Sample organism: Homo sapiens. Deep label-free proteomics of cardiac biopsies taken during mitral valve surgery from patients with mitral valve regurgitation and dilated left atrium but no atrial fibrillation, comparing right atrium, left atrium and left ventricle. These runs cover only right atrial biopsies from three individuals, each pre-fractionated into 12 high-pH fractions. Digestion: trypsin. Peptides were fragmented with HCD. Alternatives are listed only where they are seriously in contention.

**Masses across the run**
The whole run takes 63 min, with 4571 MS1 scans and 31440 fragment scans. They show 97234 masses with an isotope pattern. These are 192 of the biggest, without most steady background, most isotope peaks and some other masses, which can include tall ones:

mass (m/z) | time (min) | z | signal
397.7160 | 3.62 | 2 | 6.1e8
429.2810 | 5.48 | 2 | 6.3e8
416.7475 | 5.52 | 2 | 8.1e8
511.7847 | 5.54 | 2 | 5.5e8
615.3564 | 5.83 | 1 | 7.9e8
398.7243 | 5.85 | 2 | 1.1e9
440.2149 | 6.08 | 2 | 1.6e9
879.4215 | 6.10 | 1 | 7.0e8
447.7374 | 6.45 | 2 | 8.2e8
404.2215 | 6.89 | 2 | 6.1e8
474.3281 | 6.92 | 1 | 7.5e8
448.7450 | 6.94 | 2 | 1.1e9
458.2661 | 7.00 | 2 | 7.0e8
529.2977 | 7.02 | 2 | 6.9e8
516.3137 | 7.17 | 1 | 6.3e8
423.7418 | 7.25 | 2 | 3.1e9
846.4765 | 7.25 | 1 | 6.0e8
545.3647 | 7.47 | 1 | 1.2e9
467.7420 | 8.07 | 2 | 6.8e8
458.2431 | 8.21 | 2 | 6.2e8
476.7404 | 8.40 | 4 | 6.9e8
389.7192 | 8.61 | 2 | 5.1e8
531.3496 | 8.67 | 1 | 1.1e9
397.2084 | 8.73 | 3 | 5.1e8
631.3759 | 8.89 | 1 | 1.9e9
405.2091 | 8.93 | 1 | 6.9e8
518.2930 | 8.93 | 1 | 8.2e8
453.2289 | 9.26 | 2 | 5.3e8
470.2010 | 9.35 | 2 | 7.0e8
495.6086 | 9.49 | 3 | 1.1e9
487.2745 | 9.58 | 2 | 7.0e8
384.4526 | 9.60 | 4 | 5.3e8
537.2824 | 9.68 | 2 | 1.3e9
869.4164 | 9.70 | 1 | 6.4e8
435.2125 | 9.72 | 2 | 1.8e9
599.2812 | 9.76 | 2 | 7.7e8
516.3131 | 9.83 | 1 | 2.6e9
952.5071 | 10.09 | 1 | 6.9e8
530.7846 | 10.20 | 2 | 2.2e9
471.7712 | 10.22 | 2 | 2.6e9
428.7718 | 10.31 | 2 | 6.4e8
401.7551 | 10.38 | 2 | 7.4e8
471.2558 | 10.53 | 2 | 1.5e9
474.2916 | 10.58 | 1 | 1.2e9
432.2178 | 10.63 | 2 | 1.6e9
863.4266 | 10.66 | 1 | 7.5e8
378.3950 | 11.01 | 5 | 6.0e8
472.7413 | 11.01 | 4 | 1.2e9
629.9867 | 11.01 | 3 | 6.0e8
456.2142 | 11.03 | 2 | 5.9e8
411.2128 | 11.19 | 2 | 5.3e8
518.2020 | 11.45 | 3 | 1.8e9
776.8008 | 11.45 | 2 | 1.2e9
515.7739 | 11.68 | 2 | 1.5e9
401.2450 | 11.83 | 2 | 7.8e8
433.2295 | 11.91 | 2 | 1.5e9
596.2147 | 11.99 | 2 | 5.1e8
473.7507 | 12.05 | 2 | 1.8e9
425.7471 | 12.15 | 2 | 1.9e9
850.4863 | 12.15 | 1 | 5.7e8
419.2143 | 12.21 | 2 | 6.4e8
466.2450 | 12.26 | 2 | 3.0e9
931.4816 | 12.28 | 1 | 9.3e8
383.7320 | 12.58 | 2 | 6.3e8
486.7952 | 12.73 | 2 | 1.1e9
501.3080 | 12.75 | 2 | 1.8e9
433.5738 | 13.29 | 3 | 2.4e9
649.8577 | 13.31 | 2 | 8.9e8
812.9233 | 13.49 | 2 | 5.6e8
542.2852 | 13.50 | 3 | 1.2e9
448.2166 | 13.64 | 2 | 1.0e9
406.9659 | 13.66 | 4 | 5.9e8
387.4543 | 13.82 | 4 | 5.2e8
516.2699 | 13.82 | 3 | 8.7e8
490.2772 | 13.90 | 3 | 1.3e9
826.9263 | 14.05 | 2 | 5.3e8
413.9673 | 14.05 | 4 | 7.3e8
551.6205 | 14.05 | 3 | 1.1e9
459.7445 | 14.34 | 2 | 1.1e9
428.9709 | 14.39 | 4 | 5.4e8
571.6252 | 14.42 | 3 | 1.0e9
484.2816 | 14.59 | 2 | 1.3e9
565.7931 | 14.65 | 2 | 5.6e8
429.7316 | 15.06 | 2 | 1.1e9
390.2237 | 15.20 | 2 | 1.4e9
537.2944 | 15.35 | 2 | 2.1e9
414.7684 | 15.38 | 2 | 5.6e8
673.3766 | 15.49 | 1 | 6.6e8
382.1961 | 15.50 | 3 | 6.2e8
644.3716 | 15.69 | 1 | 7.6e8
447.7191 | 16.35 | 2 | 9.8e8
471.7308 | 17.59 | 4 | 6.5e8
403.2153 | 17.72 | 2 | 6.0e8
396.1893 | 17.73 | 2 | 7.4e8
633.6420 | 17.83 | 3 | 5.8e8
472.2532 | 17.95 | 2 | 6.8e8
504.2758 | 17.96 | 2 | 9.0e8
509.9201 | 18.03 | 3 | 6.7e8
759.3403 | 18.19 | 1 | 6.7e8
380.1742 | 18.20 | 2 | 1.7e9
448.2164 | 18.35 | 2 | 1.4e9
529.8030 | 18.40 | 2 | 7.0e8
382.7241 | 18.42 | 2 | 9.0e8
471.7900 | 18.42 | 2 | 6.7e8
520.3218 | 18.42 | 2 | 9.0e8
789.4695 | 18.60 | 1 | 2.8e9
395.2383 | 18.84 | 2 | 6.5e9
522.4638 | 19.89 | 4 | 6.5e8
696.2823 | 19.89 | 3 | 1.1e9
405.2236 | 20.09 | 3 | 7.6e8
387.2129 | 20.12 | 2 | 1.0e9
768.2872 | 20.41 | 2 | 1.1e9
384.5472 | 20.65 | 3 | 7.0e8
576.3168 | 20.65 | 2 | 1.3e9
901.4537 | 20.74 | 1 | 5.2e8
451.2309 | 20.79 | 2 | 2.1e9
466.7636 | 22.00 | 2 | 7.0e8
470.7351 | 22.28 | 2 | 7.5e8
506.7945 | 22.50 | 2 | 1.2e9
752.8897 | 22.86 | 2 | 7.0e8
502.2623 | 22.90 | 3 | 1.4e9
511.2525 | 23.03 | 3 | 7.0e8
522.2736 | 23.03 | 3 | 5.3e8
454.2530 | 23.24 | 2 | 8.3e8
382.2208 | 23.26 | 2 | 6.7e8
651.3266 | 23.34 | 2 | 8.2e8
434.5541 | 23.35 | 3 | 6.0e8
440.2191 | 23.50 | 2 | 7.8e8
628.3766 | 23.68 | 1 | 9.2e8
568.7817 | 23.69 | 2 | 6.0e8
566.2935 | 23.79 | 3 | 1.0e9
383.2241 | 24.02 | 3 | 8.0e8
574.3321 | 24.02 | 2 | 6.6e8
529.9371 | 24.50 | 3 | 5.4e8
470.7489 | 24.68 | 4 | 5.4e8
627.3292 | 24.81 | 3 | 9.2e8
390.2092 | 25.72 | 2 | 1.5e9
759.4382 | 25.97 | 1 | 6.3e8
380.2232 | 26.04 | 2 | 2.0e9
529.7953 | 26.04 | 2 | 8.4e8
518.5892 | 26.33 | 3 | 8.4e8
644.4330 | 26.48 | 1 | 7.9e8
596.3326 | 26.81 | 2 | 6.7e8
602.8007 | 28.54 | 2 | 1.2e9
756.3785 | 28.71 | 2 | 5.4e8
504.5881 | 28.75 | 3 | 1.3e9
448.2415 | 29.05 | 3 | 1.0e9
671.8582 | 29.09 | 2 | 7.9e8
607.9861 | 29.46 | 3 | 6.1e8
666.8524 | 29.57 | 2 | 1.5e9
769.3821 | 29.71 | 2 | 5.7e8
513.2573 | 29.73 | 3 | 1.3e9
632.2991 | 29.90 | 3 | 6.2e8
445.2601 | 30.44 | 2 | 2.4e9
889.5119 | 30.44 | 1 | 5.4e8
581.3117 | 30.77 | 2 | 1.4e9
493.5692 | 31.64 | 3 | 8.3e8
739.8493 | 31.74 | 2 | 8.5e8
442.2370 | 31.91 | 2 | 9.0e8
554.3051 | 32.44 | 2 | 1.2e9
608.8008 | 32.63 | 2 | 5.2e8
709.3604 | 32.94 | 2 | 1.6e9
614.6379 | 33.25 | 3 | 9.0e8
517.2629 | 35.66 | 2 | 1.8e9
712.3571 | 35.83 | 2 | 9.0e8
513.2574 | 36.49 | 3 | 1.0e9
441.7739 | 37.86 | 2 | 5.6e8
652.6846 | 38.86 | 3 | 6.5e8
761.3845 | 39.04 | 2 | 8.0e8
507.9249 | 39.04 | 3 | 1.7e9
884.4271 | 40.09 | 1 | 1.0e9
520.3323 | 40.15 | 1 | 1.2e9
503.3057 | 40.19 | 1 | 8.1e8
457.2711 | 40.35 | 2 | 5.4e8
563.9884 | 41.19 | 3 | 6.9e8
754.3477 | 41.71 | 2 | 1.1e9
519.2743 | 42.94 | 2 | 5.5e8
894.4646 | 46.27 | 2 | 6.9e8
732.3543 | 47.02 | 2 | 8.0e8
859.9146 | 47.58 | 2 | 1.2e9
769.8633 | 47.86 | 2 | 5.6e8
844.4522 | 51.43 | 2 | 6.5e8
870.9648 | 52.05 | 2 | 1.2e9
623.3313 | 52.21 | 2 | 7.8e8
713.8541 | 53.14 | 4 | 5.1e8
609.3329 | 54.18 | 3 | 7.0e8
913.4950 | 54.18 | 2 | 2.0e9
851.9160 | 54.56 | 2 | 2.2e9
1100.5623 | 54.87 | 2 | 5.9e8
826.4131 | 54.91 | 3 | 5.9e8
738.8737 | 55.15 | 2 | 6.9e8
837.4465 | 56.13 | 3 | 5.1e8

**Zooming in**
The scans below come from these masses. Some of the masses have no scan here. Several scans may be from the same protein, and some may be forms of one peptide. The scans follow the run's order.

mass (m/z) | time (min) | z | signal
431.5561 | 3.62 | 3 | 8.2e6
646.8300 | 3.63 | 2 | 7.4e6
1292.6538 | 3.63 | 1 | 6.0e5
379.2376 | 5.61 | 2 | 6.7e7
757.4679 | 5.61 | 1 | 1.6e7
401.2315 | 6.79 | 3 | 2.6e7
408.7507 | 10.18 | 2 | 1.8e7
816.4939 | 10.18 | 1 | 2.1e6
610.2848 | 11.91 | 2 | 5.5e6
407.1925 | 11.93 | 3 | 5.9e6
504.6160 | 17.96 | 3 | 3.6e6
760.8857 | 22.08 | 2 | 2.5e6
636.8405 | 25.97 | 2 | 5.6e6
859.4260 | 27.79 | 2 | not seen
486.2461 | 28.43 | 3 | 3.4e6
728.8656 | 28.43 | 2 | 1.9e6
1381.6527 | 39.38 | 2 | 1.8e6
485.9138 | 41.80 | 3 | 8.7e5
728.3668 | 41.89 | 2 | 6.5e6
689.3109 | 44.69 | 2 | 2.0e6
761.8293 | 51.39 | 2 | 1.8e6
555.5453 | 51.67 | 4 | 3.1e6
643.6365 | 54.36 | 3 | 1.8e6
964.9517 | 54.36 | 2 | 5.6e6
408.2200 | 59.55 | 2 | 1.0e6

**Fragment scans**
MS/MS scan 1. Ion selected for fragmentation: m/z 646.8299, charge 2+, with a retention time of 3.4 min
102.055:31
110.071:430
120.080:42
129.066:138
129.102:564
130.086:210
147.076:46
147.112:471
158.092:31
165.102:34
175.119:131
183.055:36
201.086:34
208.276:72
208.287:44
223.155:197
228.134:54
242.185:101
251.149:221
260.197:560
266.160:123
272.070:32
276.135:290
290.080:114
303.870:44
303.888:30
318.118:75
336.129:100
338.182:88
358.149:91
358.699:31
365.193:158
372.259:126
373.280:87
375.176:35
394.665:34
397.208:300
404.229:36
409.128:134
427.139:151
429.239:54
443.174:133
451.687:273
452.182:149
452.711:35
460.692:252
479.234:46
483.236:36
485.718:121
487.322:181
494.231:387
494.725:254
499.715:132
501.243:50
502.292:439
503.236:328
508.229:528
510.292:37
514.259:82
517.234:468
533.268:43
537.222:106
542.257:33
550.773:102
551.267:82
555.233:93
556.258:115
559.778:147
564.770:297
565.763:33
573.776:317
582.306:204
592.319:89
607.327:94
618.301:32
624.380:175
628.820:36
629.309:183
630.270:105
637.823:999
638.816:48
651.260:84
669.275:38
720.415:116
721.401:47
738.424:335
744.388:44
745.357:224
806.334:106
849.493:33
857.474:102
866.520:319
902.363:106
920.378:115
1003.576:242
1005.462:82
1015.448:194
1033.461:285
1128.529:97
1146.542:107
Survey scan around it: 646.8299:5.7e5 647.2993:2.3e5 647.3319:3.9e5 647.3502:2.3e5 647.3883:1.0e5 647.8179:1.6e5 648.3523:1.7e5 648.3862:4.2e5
Marked peaks: 147.112 is y1; 260.197 is y2; 373.280 is y3; 487.322 is y4; 624.380 is y5; 738.424 is y6; 866.520 is y7; 1003.576 is y8; 502.292 is y8++; 582.306 is y9++; 290.080 is b2; 427.139 is b3; 555.233 is b4; 669.275 is b5; 806.334 is b6; 920.378 is b7; 460.692 is b7++; 1033.461 is b8; 517.234 is b8++; 1146.542 is b9; 573.776 is b9++; 129.102 is y1-H2O; 130.086 is y1-NH3; 242.185 is y2-H2O; 721.401 is y6-NH3; 849.493 is y7-NH3; 272.070 is b2-H2O; 409.128 is b3-H2O; 537.222 is b4-H2O; 651.260 is b5-H2O; 394.665 is b6-H2O++; 902.363 is b7-H2O; 451.687 is b7-H2O++; 452.182 is b7-NH3++; 1015.448 is b8-H2O; 508.229 is b8-H2O++; 1128.529 is b9-H2O; 564.770 is b9-H2O++; 102.055 is a1; 1005.462 is a8; 637.823 is p-H2O++; 228.134 is int NI; 266.160 is int HK; 365.193 is int HNI; 479.234 is int NHNI; 110.071 is immonium H
Top hit: EC[Carbamidomethyl]HKNHNILK [firm]
From: COX assembly mitochondrial protein 2 homolog (CMC2, Q9NRP2)

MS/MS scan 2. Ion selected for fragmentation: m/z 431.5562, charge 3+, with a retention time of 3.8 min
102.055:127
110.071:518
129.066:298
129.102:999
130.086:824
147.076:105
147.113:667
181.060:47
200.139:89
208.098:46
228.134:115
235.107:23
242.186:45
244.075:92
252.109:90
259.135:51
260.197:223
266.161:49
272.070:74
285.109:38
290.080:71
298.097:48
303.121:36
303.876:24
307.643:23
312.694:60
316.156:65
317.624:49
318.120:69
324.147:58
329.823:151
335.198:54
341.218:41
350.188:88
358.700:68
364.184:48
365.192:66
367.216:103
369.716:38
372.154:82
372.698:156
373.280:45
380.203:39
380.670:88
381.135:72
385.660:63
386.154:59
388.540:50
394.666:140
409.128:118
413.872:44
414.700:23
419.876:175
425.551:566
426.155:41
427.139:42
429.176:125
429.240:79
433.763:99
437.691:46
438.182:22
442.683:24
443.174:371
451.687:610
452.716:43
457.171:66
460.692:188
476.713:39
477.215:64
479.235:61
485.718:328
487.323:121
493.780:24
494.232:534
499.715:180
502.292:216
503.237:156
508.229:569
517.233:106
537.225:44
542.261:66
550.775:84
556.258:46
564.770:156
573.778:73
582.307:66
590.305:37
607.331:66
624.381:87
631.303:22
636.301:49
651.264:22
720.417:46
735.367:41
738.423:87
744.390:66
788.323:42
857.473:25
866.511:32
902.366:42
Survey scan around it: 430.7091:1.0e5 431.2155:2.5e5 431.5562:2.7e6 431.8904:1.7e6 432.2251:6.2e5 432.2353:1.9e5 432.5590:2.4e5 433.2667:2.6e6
The same neutral mass as scan 1, at another charge and at about the same time. The peaks in common include that scan's y2, y3, y4, y5, y6, y7, y8++ and y9++.
Marked peaks: 147.113 is y1; 260.197 is y2; 373.280 is y3; 487.323 is y4; 624.381 is y5; 312.694 is y5++; 738.423 is y6; 369.716 is y6++; 866.511 is y7; 433.763 is y7++; 502.292 is y8++; 335.198 is y8+++; 582.307 is y9++; 388.540 is y9+++; 290.080 is b2; 427.139 is b3; 460.692 is b7++; 517.233 is b8++; 573.778 is b9++; 129.102 is y1-H2O; 130.086 is y1-NH3; 242.186 is y2-H2O; 493.780 is y8-NH3++; 272.070 is b2-H2O; 409.128 is b3-H2O; 537.225 is b4-H2O; 651.264 is b5-H2O; 788.323 is b6-H2O; 394.666 is b6-H2O++; 902.366 is b7-H2O; 451.687 is b7-H2O++; 508.229 is b8-H2O++; 564.770 is b9-H2O++; 102.055 is a1; 425.551 is p-H2O+++; 200.139 is int NI-CO; 228.134 is int NI; 252.109 is int NH; 266.161 is int HK; 298.097 is int C[Carbamidomethyl]H; 341.218 is int NIL; 365.192 is int HNI; 380.203 is int HKN; 479.235 is int NHNI; 110.071 is immonium H
Top hit: EC[Carbamidomethyl]HKNHNILK [firm]
From: COX assembly mitochondrial protein 2 homolog (CMC2, Q9NRP2)

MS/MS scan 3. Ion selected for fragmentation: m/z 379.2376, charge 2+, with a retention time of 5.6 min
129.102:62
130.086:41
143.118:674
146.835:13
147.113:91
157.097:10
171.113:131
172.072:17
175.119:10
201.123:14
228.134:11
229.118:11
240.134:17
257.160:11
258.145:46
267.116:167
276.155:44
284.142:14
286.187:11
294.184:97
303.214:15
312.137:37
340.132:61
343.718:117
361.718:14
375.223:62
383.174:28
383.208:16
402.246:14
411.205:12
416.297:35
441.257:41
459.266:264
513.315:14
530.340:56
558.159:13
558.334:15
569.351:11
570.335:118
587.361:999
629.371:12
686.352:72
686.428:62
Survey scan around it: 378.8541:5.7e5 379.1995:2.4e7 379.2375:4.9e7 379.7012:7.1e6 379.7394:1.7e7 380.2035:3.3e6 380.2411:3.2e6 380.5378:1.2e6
Marked peaks: 147.113 is y1; 303.214 is y2; 416.297 is y3; 530.340 is y4; 587.361 is y5; 294.184 is y5++; 686.428 is y6; 343.718 is y6++; 171.113 is b2; 228.134 is b3; 129.102 is y1-H2O; 130.086 is y1-NH3; 286.187 is y2-NH3; 513.315 is y4-NH3; 257.160 is y4-NH3++; 570.335 is y5-NH3; 143.118 is a2; 157.097 is int VG; 172.072 is int GN; 441.257 is int GNLR
Top hit: AVGNLRK [firm]
From: Serotransferrin (TF, P02787)

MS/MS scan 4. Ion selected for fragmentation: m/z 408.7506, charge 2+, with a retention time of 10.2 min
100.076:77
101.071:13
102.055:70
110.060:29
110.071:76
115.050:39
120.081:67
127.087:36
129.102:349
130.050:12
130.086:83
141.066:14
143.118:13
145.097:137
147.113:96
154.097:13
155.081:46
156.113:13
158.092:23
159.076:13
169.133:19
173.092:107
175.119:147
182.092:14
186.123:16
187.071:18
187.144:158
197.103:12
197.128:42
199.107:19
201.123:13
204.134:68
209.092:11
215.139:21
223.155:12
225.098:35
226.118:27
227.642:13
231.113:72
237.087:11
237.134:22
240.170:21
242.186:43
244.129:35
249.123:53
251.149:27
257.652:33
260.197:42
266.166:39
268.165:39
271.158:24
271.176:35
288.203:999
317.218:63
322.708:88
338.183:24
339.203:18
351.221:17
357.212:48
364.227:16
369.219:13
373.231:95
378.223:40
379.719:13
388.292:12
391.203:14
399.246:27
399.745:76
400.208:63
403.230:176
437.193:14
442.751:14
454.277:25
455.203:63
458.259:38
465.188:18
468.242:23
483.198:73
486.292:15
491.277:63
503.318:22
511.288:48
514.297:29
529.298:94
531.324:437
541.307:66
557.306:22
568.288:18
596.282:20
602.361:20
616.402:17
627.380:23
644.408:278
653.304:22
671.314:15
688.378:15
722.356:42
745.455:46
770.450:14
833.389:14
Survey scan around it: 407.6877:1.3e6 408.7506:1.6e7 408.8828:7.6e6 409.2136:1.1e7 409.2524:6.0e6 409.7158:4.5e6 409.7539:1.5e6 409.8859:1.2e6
Marked peaks: 175.119 is y1; 288.203 is y2; 403.230 is y3; 531.324 is y4; 266.166 is y4++; 644.408 is y5; 322.708 is y5++; 745.455 is y6; 373.231 is y6++; 173.092 is b2; 529.298 is b5; 158.092 is y1-NH3; 271.176 is y2-NH3; 514.297 is y4-NH3; 257.652 is y4-NH3++; 627.380 is y5-NH3; 364.227 is y6-H2O++; 155.081 is b2-H2O; 268.165 is b3-H2O; 511.288 is b5-H2O; 145.097 is a2; 399.745 is p-H2O++; 187.144 is int TI-CO; 197.128 is int TI-H2O; 215.139 is int TI; 242.186 is int IK; 244.129 is int KD; 357.212 is int IKD; 458.259 is int TIKD
Top hit: ATIKDIR [good]
From: 5'-AMP-activated protein kinase catalytic subunit alpha-1 (PRKAA1, Q13131) (or a close relative)
Apparently also in the isolation window: EFSHLGK [z=2] - 147.113 is y1; 204.134 is y2; 317.218 is y3; 454.277 is y4; 541.307 is y5; 671.314 is b6; 688.378 is y6

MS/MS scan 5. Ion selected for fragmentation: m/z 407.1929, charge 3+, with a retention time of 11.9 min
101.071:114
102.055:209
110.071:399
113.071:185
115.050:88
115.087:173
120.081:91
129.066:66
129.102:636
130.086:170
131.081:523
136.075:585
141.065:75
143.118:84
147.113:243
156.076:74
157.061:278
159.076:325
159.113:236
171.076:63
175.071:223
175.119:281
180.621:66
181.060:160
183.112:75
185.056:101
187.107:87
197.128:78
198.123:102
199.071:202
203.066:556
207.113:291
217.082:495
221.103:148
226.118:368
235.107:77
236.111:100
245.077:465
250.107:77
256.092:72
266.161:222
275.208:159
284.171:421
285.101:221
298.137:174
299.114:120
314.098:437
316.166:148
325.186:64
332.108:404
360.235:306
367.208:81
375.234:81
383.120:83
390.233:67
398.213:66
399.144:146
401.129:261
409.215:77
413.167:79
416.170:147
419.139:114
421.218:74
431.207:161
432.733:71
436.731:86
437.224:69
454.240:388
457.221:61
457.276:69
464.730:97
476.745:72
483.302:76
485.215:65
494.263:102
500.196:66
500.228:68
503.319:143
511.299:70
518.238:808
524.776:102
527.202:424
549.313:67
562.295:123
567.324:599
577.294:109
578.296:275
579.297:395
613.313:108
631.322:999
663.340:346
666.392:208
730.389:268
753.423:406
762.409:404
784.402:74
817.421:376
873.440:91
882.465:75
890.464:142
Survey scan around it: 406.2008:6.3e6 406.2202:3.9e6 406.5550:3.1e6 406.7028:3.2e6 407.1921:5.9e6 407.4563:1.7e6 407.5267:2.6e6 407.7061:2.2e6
Marked peaks: 147.113 is y1; 284.171 is y2; 431.207 is y3; 518.238 is y4; 631.322 is y5; 316.166 is y5++; 730.389 is y6; 817.421 is y7; 409.215 is y7++; 159.076 is b2; 129.102 is y1-H2O; 130.086 is y1-NH3; 266.161 is y2-H2O; 367.208 is y3-CH4SO; 454.240 is y4-CH4SO; 500.228 is y4-H2O; 567.324 is y5-CH4SO; 613.313 is y5-H2O; 666.392 is y6-CH4SO; 753.423 is y7-CH4SO; 882.465 is y8-CH4SO; 464.730 is y8-H2O++; 141.065 is b2-H2O; 256.092 is b3-H2O; 131.081 is a2; 314.098 is int SDE-H2O; 332.108 is int SDE; 419.139 is int SDES; 485.215 is int LSM[Oxidation]H; 102.055 is immonium E; 110.071 is immonium H
Top hit: ASDESVLSM[Oxidation]HK [firm]
From: Bifunctional epoxide hydrolase 2 (EPHX2, P34913)

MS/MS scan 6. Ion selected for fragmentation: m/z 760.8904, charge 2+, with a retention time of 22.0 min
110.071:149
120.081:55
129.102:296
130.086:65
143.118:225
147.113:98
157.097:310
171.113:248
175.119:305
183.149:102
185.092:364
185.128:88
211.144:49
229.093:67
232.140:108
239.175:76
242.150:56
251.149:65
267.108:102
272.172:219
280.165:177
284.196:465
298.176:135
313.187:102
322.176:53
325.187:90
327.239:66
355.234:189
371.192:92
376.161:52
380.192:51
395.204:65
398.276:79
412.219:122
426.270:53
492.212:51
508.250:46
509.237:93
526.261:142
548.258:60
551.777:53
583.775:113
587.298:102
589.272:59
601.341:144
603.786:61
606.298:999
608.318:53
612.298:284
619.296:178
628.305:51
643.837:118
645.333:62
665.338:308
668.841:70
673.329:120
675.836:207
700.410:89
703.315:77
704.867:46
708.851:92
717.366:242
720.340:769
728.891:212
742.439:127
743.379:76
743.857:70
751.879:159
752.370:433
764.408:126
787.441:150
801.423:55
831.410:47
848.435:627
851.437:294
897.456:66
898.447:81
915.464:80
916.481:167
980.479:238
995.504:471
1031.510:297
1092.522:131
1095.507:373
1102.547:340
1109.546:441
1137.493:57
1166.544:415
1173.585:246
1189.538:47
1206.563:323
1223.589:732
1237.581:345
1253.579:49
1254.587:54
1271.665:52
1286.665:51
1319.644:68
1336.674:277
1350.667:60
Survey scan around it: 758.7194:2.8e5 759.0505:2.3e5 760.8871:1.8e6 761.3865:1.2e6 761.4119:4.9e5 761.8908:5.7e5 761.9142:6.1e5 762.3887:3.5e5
Marked peaks: 175.119 is y1; 608.318 is y5; 665.338 is y6; 764.408 is y7; 851.437 is y8; 980.479 is y9; 1095.507 is y10; 548.258 is y10++; 1166.544 is y11; 583.775 is y11++; 1237.581 is y12; 619.296 is y12++; 1350.667 is y13; 675.836 is y13++; 171.113 is b2; 284.196 is b3; 355.234 is b4; 426.270 is b5; 601.341 is y6-CH4SO; 700.410 is y7-CH4SO; 787.441 is y8-CH4SO; 916.481 is y9-CH4SO; 1031.510 is y10-CH4SO; 1102.547 is y11-CH4SO; 551.777 is y11-CH4SO++; 1173.585 is y12-CH4SO; 587.298 is y12-CH4SO++; 1286.665 is y13-CH4SO; 643.837 is y13-CH4SO++; 143.118 is a2; 327.239 is a4; 398.276 is a5; 728.891 is p-CH4SO++; 751.879 is p-H2O++; 752.370 is p-NH3++; 371.192 is int LAAD
Top hit: GILAADESVGSM[Oxidation]AKR [firm]
From: Fructose-bisphosphate aldolase C (ALDOC, P09972)
Apparently also in the isolation window: SPINNFKNPNYGR [z=2] - 185.092 is b2; 232.140 is y2; 298.176 is b3; 395.204 is y3; 412.219 is b4; 526.261 is b5; 606.298 is y5; 673.329 is b6; 720.340 is y6; 801.423 is b7; 848.435 is y7; 915.464 is b8; 995.504 is y8; 1109.546 is y9; 1223.589 is y10; 1336.674 is y11

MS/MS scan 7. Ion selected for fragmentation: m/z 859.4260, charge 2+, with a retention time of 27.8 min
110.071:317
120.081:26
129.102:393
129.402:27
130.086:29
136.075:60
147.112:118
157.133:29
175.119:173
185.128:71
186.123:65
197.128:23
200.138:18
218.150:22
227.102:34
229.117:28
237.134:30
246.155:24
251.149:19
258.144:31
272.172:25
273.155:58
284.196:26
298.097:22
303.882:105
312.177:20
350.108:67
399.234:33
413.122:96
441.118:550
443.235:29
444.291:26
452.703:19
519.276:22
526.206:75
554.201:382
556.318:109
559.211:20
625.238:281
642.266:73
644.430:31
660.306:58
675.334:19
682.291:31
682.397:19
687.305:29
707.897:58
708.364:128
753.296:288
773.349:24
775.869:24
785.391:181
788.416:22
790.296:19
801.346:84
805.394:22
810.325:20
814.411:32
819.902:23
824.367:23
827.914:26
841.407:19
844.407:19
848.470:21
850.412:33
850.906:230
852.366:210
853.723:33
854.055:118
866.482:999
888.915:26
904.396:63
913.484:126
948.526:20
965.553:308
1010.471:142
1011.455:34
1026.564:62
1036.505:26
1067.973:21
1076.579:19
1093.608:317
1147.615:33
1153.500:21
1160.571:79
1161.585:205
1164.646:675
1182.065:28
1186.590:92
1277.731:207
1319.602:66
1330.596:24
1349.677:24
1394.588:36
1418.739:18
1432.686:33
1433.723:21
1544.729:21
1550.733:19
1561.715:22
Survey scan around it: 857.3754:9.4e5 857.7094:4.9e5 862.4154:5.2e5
Marked peaks: 175.119 is y1; 246.155 is y2; 444.291 is y4; 682.397 is y6; 866.482 is y8; 965.553 is y9; 1093.608 is y10; 1164.646 is y11; 1277.731 is y12; 707.897 is y13++; 441.118 is b3; 554.201 is b4; 625.238 is b5; 753.296 is b6; 852.366 is b7; 848.470 is y8-H2O; 948.526 is y9-NH3; 1076.579 is y10-NH3; 1147.615 is y11-NH3; 413.122 is a3; 526.206 is a4; 824.367 is a7; 850.412 is p-H2O++; 850.906 is p-NH3++; 157.133 is int LA-CO; 185.128 is int LA; 197.128 is int VP; 251.149 is int HL; 298.097 is int C[Carbamidomethyl]H; 110.071 is immonium H
Top hit: [Formyl]-DC[Carbamidomethyl]HLAQVPSHTVVAR [good]
From: Serotransferrin (TF, P02787)

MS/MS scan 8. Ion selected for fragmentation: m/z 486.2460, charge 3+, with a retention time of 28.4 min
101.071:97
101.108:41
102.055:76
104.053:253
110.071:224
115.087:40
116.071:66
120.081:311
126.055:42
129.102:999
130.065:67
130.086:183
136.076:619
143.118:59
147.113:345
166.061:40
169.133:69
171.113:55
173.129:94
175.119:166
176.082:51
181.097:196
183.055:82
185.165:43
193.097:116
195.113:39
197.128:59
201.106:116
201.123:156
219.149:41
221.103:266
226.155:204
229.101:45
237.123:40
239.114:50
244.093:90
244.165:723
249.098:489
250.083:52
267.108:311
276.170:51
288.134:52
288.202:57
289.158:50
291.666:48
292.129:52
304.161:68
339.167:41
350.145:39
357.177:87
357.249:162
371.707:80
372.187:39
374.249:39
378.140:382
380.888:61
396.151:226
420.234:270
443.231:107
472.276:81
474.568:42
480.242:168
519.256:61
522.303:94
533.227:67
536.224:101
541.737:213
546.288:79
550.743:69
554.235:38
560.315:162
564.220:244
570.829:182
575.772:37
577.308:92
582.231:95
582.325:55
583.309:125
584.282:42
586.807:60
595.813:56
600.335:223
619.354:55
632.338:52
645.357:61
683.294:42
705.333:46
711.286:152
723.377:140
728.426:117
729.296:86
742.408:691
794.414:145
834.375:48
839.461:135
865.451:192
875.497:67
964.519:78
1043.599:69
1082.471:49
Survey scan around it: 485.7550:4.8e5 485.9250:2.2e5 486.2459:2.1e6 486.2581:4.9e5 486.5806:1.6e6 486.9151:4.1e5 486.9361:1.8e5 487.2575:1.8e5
Marked peaks: 147.113 is y1; 244.165 is y2; 357.249 is y3; 472.276 is y4; 600.335 is y5; 728.426 is y6; 875.497 is y7; 595.813 is y9++; 443.231 is y10+++; 267.108 is b2; 396.151 is b3; 582.231 is b4; 729.296 is b5; 550.743 is b8++; 129.102 is y1-H2O; 130.086 is y1-NH3; 226.155 is y2-H2O; 582.325 is y5-H2O; 583.309 is y5-NH3; 291.666 is y5-H2O++; 586.807 is y9-H2O++; 249.098 is b2-H2O; 378.140 is b3-H2O; 564.220 is b4-H2O; 711.286 is b5-H2O; 1082.471 is b8-H2O; 541.737 is b8-H2O++; 102.055 is a1; 239.114 is a2; 554.235 is a4; 480.242 is p-H2O+++; 357.177 is int QDL; 372.187 is int KQD; 519.256 is int FKQD; 101.071 is immonium Q; 101.108 is immonium K; 110.071 is immonium H; 120.081 is immonium F
Top hit: EHEWFKQDLPK [firm]
From: 5'-AMP-activated protein kinase catalytic subunit alpha-1 (PRKAA1, Q13131)

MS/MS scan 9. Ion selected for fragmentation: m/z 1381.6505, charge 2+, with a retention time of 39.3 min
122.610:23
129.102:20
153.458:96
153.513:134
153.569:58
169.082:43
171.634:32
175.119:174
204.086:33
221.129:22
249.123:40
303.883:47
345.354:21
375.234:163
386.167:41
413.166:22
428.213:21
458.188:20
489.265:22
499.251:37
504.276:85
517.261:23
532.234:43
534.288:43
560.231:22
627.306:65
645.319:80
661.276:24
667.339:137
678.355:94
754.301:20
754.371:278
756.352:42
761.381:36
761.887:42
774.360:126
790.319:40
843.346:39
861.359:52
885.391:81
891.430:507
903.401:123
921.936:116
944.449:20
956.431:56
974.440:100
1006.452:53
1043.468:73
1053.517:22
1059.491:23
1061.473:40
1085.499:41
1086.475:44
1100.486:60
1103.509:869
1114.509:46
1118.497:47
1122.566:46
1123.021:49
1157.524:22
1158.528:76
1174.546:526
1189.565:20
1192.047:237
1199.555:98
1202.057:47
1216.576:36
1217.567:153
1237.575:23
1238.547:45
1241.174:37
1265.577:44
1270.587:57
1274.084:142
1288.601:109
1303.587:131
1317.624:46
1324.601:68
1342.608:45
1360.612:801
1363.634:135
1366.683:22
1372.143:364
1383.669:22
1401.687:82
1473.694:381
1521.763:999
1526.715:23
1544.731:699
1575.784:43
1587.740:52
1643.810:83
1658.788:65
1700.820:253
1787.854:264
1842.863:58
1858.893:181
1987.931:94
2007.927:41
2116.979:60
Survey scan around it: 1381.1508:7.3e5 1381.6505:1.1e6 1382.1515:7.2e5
Marked peaks: 175.119 is y1; 375.234 is y3; 504.276 is y4; 667.339 is y5; 754.371 is y6; 891.430 is y7; 1006.452 is y8; 1103.509 is y9; 1174.546 is y10; 1303.587 is y11; 1360.612 is y12; 1473.694 is y13; 1544.731 is y14; 1643.810 is y15; 1700.820 is y16; 1787.854 is y17; 1858.893 is y18; 1987.931 is y19; 2116.979 is y20; 1123.021 is y21++; 1158.528 is y22++; 1202.057 is y23++; 1274.084 is y25++; 1324.601 is y26++; 517.261 is b6; 645.319 is b7; 774.360 is b8; 903.401 is b9; 974.440 is b10; 1061.473 is b11; 1118.497 is b12; 1217.567 is b13; 1288.601 is b14; 1401.687 is b15; 1587.740 is b17; 1658.788 is b18; 2007.927 is b21; 1085.499 is y9-H2O; 1086.475 is y9-NH3; 1157.524 is y10-NH3; 1342.608 is y12-H2O; 1526.715 is y14-H2O; 1114.509 is y21-NH3++; 1265.577 is y25-NH3++; 428.213 is b5-H2O; 499.251 is b6-H2O; 627.306 is b7-H2O; 756.352 is b8-H2O; 885.391 is b9-H2O; 956.431 is b10-H2O; 1043.468 is b11-H2O; 1100.486 is b12-H2O; 1199.555 is b13-H2O; 1270.587 is b14-H2O; 1383.669 is b15-H2O; 489.265 is a6; 1189.565 is a13; 1372.143 is p-H2O++; 413.166 is int EAPD; 458.188 is int AQEE
Top hit: LTGSSAQEEASGVALGEAPDHSYESLR isolated at M+1 [firm]
From: Delta(3,5)-Delta(2,4)-dienoyl-CoA isomerase, mitochondrial (ECH1, Q13011)

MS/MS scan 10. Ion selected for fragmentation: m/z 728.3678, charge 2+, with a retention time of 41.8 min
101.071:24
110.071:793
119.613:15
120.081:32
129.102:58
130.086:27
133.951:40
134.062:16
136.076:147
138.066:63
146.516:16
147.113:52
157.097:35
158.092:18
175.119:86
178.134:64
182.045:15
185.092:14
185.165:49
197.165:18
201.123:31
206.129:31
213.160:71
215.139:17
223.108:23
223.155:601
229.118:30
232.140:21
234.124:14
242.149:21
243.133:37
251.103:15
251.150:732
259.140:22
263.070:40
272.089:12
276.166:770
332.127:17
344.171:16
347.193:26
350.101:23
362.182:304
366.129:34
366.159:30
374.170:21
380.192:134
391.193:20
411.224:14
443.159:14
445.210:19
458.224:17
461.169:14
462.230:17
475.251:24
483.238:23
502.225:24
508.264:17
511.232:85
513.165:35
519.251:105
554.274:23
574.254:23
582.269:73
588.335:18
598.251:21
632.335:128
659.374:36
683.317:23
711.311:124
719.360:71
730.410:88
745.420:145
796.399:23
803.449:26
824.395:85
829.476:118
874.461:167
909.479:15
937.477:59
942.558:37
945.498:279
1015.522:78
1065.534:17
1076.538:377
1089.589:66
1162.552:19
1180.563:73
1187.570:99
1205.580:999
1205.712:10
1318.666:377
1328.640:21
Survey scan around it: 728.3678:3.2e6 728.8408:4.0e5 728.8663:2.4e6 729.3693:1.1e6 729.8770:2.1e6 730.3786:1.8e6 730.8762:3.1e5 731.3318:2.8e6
Marked peaks: 175.119 is y1; 276.166 is y2; 391.193 is y3; 462.230 is y4; 519.251 is y5; 632.335 is y6; 745.420 is y7; 874.461 is y8; 945.498 is y9; 1076.538 is y10; 1205.580 is y11; 1318.666 is y12; 251.150 is b2; 380.192 is b3; 511.232 is b4; 582.269 is b5; 711.311 is b6; 824.395 is b7; 937.477 is b8; 1065.534 is b10; 1180.563 is b11; 158.092 is y1-NH3; 259.140 is y2-NH3; 374.170 is y3-NH3; 502.225 is y5-NH3; 1187.570 is y11-H2O; 362.182 is b3-H2O; 1162.552 is b11-H2O; 223.155 is a2; 483.238 is a4; 554.274 is a5; 683.317 is a6; 796.399 is a7; 909.479 is a8; 719.360 is p-H2O++; 215.139 is int LE-CO; 242.149 is int LGA; 243.133 is int LE; 332.127 is int EMA; 445.210 is int LEMA; 461.169 is int EMAE; 110.071 is immonium H
Top hit: HLEMAEILGADTR [firm]
From: Hydroxyacid-oxoacid transhydrogenase, mitochondrial (ADHFE1, Q8IWW8)
Apparently also in the isolation window: YSDM[Oxidation]IVAAIQAEK [z=2] - 147.113 is y1; 251.103 is b2; 347.193 is y3; 366.129 is b3; 475.251 is y4; 513.165 is b4; 588.335 is y5; 659.374 is y6; 730.410 is y7; 829.476 is y8; 942.558 is y9; 1089.589 is y10

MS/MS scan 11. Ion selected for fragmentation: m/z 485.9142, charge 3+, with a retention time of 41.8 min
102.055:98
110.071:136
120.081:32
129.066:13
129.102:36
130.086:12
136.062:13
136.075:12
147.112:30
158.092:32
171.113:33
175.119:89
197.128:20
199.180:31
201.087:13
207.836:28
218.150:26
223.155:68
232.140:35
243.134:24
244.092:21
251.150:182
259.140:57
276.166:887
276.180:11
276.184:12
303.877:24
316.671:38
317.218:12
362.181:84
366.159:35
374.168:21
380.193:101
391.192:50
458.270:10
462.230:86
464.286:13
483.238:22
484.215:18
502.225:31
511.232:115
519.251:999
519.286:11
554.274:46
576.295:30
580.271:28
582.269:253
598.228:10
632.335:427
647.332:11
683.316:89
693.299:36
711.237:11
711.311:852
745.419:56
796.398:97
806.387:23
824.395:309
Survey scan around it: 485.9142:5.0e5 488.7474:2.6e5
The same neutral mass as scan 10, at another charge and at about the same time. Recurring here: scan 10's b7, y1, y2, y3, y4, y5, y6 and y7.
Marked peaks: 175.119 is y1; 276.166 is y2; 391.192 is y3; 462.230 is y4; 519.251 is y5; 632.335 is y6; 316.671 is y6++; 745.419 is y7; 251.150 is b2; 380.193 is b3; 511.232 is b4; 582.269 is b5; 711.311 is b6; 824.395 is b7; 158.092 is y1-NH3; 259.140 is y2-NH3; 374.168 is y3-NH3; 502.225 is y5-NH3; 362.181 is b3-H2O; 693.299 is b6-H2O; 806.387 is b7-H2O; 223.155 is a2; 483.238 is a4; 554.274 is a5; 683.316 is a6; 796.398 is a7; 129.066 is int GA; 171.113 is int LG; 201.087 is int AE; 243.134 is int LE; 244.092 is int GAD; 102.055 is immonium E; 110.071 is immonium H
Top hit: HLEMAEILGADTR [firm]
From: Hydroxyacid-oxoacid transhydrogenase, mitochondrial (ADHFE1, Q8IWW8)

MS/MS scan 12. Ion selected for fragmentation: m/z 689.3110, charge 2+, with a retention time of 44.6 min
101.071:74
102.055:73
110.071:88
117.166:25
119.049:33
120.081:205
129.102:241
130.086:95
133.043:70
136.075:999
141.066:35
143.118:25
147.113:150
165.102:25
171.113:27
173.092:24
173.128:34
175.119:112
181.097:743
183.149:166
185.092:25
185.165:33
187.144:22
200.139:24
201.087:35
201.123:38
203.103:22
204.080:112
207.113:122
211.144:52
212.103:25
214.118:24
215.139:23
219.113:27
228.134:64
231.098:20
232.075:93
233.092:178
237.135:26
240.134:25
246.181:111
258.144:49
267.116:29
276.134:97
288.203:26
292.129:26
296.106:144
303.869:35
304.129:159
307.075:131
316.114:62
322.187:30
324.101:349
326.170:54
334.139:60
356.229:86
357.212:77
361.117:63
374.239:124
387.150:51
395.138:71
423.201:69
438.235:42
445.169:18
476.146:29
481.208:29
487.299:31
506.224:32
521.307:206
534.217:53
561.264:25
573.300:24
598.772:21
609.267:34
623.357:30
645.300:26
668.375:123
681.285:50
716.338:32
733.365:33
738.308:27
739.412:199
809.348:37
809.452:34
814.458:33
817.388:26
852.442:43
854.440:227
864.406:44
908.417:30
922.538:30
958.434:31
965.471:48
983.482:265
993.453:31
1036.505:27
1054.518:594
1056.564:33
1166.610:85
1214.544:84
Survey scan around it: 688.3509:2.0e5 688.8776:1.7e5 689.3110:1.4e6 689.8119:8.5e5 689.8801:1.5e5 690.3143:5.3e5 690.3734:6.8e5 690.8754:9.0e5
Marked peaks: 147.113 is y1; 246.181 is y2; 374.239 is y3; 521.307 is y4; 668.375 is y5; 739.412 is y6; 854.440 is y7; 983.482 is y8; 1054.518 is y9; 1214.544 is y10; 324.101 is b2; 395.138 is b3; 129.102 is y1-H2O; 130.086 is y1-NH3; 356.229 is y3-H2O; 357.212 is y3-NH3; 965.471 is y8-H2O; 1036.505 is y9-H2O; 598.772 is y10-H2O++; 296.106 is a2; 173.092 is int AQ[Deamidated]-CO; 200.139 is int QV-CO; 201.087 is int AQ[Deamidated]; 204.080 is int C[Carbamidomethyl]A-CO; 219.113 is int AF; 228.134 is int QV; 232.075 is int C[Carbamidomethyl]A; 276.134 is int FQ; 316.114 is int AQ[Deamidated]D; 334.139 is int DAF; 361.117 is int C[Carbamidomethyl]AQ[Deamidated]; 387.150 is int AQ[Deamidated]DA; 423.201 is int FFQ; 476.146 is int C[Carbamidomethyl]AQ[Deamidated]D; 481.208 is int DAFF; 101.071 is immonium Q; 120.081 is immonium F; 133.043 is immonium C(cam); 136.075 is immonium Y
Top hit: YC[Carbamidomethyl]AQ[Deamidated]DAFFQVK [firm]
From: Delta(3,5)-Delta(2,4)-dienoyl-CoA isomerase, mitochondrial (ECH1, Q13011)

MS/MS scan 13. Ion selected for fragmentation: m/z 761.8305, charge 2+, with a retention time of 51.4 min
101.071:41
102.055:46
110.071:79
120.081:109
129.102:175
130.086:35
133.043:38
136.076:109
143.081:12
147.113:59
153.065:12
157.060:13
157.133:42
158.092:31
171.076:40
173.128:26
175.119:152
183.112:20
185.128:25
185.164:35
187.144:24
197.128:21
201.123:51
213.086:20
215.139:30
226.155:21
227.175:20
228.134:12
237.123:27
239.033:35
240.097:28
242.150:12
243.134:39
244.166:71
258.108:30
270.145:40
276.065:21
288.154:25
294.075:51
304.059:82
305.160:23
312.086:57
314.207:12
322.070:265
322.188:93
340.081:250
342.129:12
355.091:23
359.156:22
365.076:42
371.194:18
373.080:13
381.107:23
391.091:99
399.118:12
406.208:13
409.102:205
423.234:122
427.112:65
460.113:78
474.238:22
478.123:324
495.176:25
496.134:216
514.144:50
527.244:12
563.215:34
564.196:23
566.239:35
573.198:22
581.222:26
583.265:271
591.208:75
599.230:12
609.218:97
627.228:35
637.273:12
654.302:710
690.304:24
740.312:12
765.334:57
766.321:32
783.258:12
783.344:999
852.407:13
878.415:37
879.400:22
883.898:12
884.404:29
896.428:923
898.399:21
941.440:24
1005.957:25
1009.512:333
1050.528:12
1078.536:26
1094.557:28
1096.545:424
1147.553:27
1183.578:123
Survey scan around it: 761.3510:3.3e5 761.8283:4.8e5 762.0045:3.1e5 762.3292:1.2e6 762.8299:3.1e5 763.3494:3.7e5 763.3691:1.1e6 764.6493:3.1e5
Marked peaks: 175.119 is y1; 322.188 is y2; 423.234 is y3; 583.265 is y4; 654.302 is y5; 783.344 is y6; 896.428 is y7; 1009.512 is y8; 1096.545 is y9; 1183.578 is y10; 239.033 is b2; 340.081 is b3; 427.112 is b4; 514.144 is b5; 627.228 is b6; 740.312 is b7; 158.092 is y1-NH3; 305.160 is y2-NH3; 406.208 is y3-NH3; 566.239 is y4-NH3; 637.273 is y5-NH3; 765.334 is y6-H2O; 766.321 is y6-NH3; 878.415 is y7-H2O; 879.400 is y7-NH3; 1078.536 is y9-H2O; 322.070 is b3-H2O; 409.102 is b4-H2O; 496.134 is b5-H2O; 609.218 is b6-H2O; 312.086 is a3; 399.118 is a4; 599.230 is a6; 173.128 is int SL-CO; 183.112 is int SL-H2O; 201.123 is int SL; 215.139 is int LE-CO; 227.175 is int LL; 243.134 is int LE; 270.145 is int SSL-H2O; 288.154 is int SSL; 314.207 is int SLL; 102.055 is immonium E; 120.081 is immonium F; 133.043 is immonium C(cam)
Top hit: C[Trioxidation]STSSLLEAC[Carbamidomethyl]TFR [good]
From: Serotransferrin (TF, P02787)

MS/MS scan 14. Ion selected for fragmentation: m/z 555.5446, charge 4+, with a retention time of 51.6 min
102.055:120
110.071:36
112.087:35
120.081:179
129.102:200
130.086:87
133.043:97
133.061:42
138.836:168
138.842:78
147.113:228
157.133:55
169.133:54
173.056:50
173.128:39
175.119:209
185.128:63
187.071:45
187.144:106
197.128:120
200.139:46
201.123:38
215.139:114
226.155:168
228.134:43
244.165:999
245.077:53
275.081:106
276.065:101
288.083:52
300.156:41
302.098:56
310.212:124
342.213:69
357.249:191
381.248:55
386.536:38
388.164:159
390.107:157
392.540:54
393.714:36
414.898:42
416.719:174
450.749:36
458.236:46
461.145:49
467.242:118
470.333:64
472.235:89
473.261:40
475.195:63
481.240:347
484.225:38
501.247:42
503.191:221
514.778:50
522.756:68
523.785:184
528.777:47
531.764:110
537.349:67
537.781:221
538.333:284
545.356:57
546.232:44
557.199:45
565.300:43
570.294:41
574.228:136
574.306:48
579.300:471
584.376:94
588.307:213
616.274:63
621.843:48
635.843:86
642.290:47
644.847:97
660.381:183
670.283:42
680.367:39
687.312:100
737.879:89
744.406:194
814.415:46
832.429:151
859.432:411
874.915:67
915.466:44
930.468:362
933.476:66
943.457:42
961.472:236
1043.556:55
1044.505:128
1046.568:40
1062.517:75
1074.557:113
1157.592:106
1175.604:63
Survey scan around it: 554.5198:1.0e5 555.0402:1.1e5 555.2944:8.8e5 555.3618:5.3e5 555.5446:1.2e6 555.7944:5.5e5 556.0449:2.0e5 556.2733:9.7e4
Marked peaks: 147.113 is y1; 244.165 is y2; 357.249 is y3; 470.333 is y4; 584.376 is y5; 744.406 is y6; 859.432 is y7; 930.468 is y8; 1043.556 is y9; 545.356 is b4; 660.381 is b5; 832.429 is b7; 416.719 is b7++; 961.472 is b8; 481.240 is b8++; 1074.557 is b9; 537.781 is b9++; 1175.604 is b10; 588.307 is b10++; 392.540 is b10+++; 644.847 is b11++; 680.367 is b12++; 737.879 is b13++; 874.915 is b15++; 129.102 is y1-H2O; 130.086 is y1-NH3; 226.155 is y2-H2O; 814.415 is b7-H2O; 943.457 is b8-H2O; 472.235 is b8-H2O++; 528.777 is b9-H2O++; 1157.592 is b10-H2O; 579.300 is b10-H2O++; 635.843 is b11-H2O++; 933.476 is a8; 1046.568 is a9; 157.133 is int LA-CO; 173.056 is int DG; 185.128 is int LA; 187.071 is int AD; 187.144 is int LT-CO; 197.128 is int LT-H2O; 200.139 is int NL-CO; 215.139 is int LT; 228.134 is int NL; 245.077 is int DE; 275.081 is int C[Carbamidomethyl]N; 276.065 is int DC[Carbamidomethyl]; 288.083 is int DGD; 300.156 is int LAD; 302.098 is int GDE; 388.164 is int C[Carbamidomethyl]NL; 390.107 is int DC[Carbamidomethyl]N; 461.145 is int ADC[Carbamidomethyl]N; 501.247 is int C[Carbamidomethyl]NLL; 503.191 is int DC[Carbamidomethyl]NL; 102.055 is immonium E; 112.087 is immonium R-NH3; 120.081 is immonium F; 133.043 is immonium C(cam)
Top hit: RKFLDGDELTLADC[Carbamidomethyl]NLLPK isolated at M+1 [firm]
From: Chloride intracellular channel protein 5 (CLIC5, Q9NZA1) (or a close relative)

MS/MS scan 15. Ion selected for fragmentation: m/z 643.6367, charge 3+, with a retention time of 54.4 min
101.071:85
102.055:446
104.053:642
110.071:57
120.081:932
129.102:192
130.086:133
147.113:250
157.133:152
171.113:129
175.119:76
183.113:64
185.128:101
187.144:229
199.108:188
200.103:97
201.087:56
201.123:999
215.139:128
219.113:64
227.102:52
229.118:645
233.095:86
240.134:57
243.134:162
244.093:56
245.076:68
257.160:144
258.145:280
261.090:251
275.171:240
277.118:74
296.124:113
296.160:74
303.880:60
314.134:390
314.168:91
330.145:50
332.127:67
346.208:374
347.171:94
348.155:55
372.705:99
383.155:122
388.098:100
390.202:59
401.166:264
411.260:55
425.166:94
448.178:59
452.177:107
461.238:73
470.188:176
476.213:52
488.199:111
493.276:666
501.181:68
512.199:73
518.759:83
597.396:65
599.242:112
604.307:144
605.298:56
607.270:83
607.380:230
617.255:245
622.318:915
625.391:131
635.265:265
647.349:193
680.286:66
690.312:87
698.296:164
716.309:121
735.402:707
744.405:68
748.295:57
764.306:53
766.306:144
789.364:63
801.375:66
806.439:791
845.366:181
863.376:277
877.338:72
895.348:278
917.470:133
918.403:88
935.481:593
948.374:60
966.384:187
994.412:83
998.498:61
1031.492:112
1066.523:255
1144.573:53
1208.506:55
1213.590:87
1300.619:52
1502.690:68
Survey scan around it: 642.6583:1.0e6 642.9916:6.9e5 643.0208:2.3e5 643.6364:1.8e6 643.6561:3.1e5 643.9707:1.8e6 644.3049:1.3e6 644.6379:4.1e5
Marked peaks: 147.113 is y1; 275.171 is y2; 346.208 is y3; 493.276 is y4; 622.318 is y5; 735.402 is y6; 806.439 is y7; 935.481 is y8; 1066.523 is y9; 1213.590 is y10; 1300.619 is y11; 1502.690 is y13; 229.118 is b2; 716.309 is b7; 863.376 is b8; 994.412 is b9; 129.102 is y1-H2O; 130.086 is y1-NH3; 257.160 is y2-H2O; 258.145 is y2-NH3; 604.307 is y5-H2O; 917.470 is y8-H2O; 698.296 is b7-H2O; 845.366 is b8-H2O; 201.123 is a2; 157.133 is int AI-CO; 171.113 is int PT-CO; 185.128 is int AI; 199.108 is int PT; 200.103 is int AQ; 201.087 is int EA; 215.139 is int IE-CO; 219.113 is int FA; 227.102 is int EP; 233.095 is int ME-CO; 243.134 is int IE; 261.090 is int ME; 277.118 is int EF; 296.124 is int PTD-H2O; 296.160 is int EAI-H2O; 314.134 is int PTD; 314.168 is int EAI; 330.145 is int EFA-H2O; 332.127 is int MEA; 347.171 is int FAQ; 348.155 is int EFA; 390.202 is int IEF; 401.166 is int PTDS; 461.238 is int AIEF; 476.213 is int EFAQ; 488.199 is int PTDSS; 635.265 is int PTDSSF; 101.071 is immonium Q; 102.055 is immonium E; 104.053 is immonium M; 120.081 is immonium F
Top hit: VEPTDSSFMEAIEFAQK [firm]
From: Hydroxyacid-oxoacid transhydrogenase, mitochondrial (ADHFE1, Q8IWW8)

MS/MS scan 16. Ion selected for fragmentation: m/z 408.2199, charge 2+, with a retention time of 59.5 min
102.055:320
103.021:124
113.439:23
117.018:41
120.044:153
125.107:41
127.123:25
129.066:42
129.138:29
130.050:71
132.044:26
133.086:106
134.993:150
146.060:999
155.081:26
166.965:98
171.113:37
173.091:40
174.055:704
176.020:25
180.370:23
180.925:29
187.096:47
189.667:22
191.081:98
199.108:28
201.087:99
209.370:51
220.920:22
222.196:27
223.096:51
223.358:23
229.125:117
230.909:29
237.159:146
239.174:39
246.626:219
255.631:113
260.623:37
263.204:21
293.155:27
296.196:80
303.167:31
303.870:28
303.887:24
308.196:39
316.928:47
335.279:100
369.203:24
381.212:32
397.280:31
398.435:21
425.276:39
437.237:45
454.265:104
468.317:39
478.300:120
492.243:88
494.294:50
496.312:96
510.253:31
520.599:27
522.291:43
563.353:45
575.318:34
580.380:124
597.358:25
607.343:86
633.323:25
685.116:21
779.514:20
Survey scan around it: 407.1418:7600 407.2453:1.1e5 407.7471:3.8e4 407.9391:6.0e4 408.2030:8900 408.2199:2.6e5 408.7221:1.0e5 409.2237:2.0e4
Marked peaks: -
Top hit: none found

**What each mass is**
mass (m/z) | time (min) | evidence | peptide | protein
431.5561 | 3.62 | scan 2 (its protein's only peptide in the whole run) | EC[Carbamidomethyl]HKNHNILK | CMC2 (rests on one peptide)
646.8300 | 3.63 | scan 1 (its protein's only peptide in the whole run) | EC[Carbamidomethyl]HKNHNILK | CMC2 (rests on one peptide)
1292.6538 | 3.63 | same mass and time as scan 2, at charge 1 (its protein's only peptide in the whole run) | EC[Carbamidomethyl]HKNHNILK | CMC2 (rests on one peptide)
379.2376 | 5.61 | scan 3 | AVGNLRK | TF
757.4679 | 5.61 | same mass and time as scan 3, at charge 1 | AVGNLRK | TF
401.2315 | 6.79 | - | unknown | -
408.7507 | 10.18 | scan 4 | ATIKDIR | PRKAA1 (or a close relative)
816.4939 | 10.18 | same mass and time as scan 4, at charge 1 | ATIKDIR | PRKAA1 (or a close relative)
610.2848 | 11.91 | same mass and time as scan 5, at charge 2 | ASDESVLSM[Oxidation]HK | EPHX2
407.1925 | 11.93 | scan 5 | ASDESVLSM[Oxidation]HK | EPHX2
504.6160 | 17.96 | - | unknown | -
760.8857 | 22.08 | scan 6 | GILAADESVGSM[Oxidation]AKR | ALDOC
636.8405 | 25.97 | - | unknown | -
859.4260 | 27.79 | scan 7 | [Formyl]-DC[Carbamidomethyl]HLAQVPSHTVVAR | TF
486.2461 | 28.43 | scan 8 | EHEWFKQDLPK | PRKAA1
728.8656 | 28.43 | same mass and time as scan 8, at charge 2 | EHEWFKQDLPK | PRKAA1
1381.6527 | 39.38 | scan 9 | LTGSSAQEEASGVALGEAPDHSYESLR isolated at M+1 | ECH1
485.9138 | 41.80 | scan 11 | HLEMAEILGADTR | ADHFE1
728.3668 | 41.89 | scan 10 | HLEMAEILGADTR | ADHFE1
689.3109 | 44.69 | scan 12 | YC[Carbamidomethyl]AQ[Deamidated]DAFFQVK | ECH1
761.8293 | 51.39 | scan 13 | C[Trioxidation]STSSLLEAC[Carbamidomethyl]TFR | TF
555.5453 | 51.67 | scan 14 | RKFLDGDELTLADC[Carbamidomethyl]NLLPK isolated at M+1 | CLIC5 (or a close relative)
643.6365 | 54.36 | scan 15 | VEPTDSSFMEAIEFAQK | ADHFE1
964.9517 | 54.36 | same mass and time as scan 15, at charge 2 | VEPTDSSFMEAIEFAQK | ADHFE1
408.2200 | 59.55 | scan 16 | unknown | -

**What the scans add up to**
- Scans 3, 7 and 13: 3 peptides of Serotransferrin (TF, P02787). These scans cover residues 259-273 and 677-696 of its 698 residues.
- Scans 4 and 8: 2 peptides of 5'-AMP-activated protein kinase catalytic subunit alpha-1 (PRKAA1, Q13131). These scans cover residues 268-285 of its 559 residues. 1 of the peptides could also come from a close relative.
- Scans 9 and 12: 2 peptides of Delta(3,5)-Delta(2,4)-dienoyl-CoA isomerase, mitochondrial (ECH1, Q13011). These scans cover residues 33-59 and 186-196 of its 328 residues.
- Scans 10, 11 and 15: 2 peptides of Hydroxyacid-oxoacid transhydrogenase, mitochondrial (ADHFE1, Q8IWW8). These scans cover residues 112-128 and 380-392 of its 467 residues.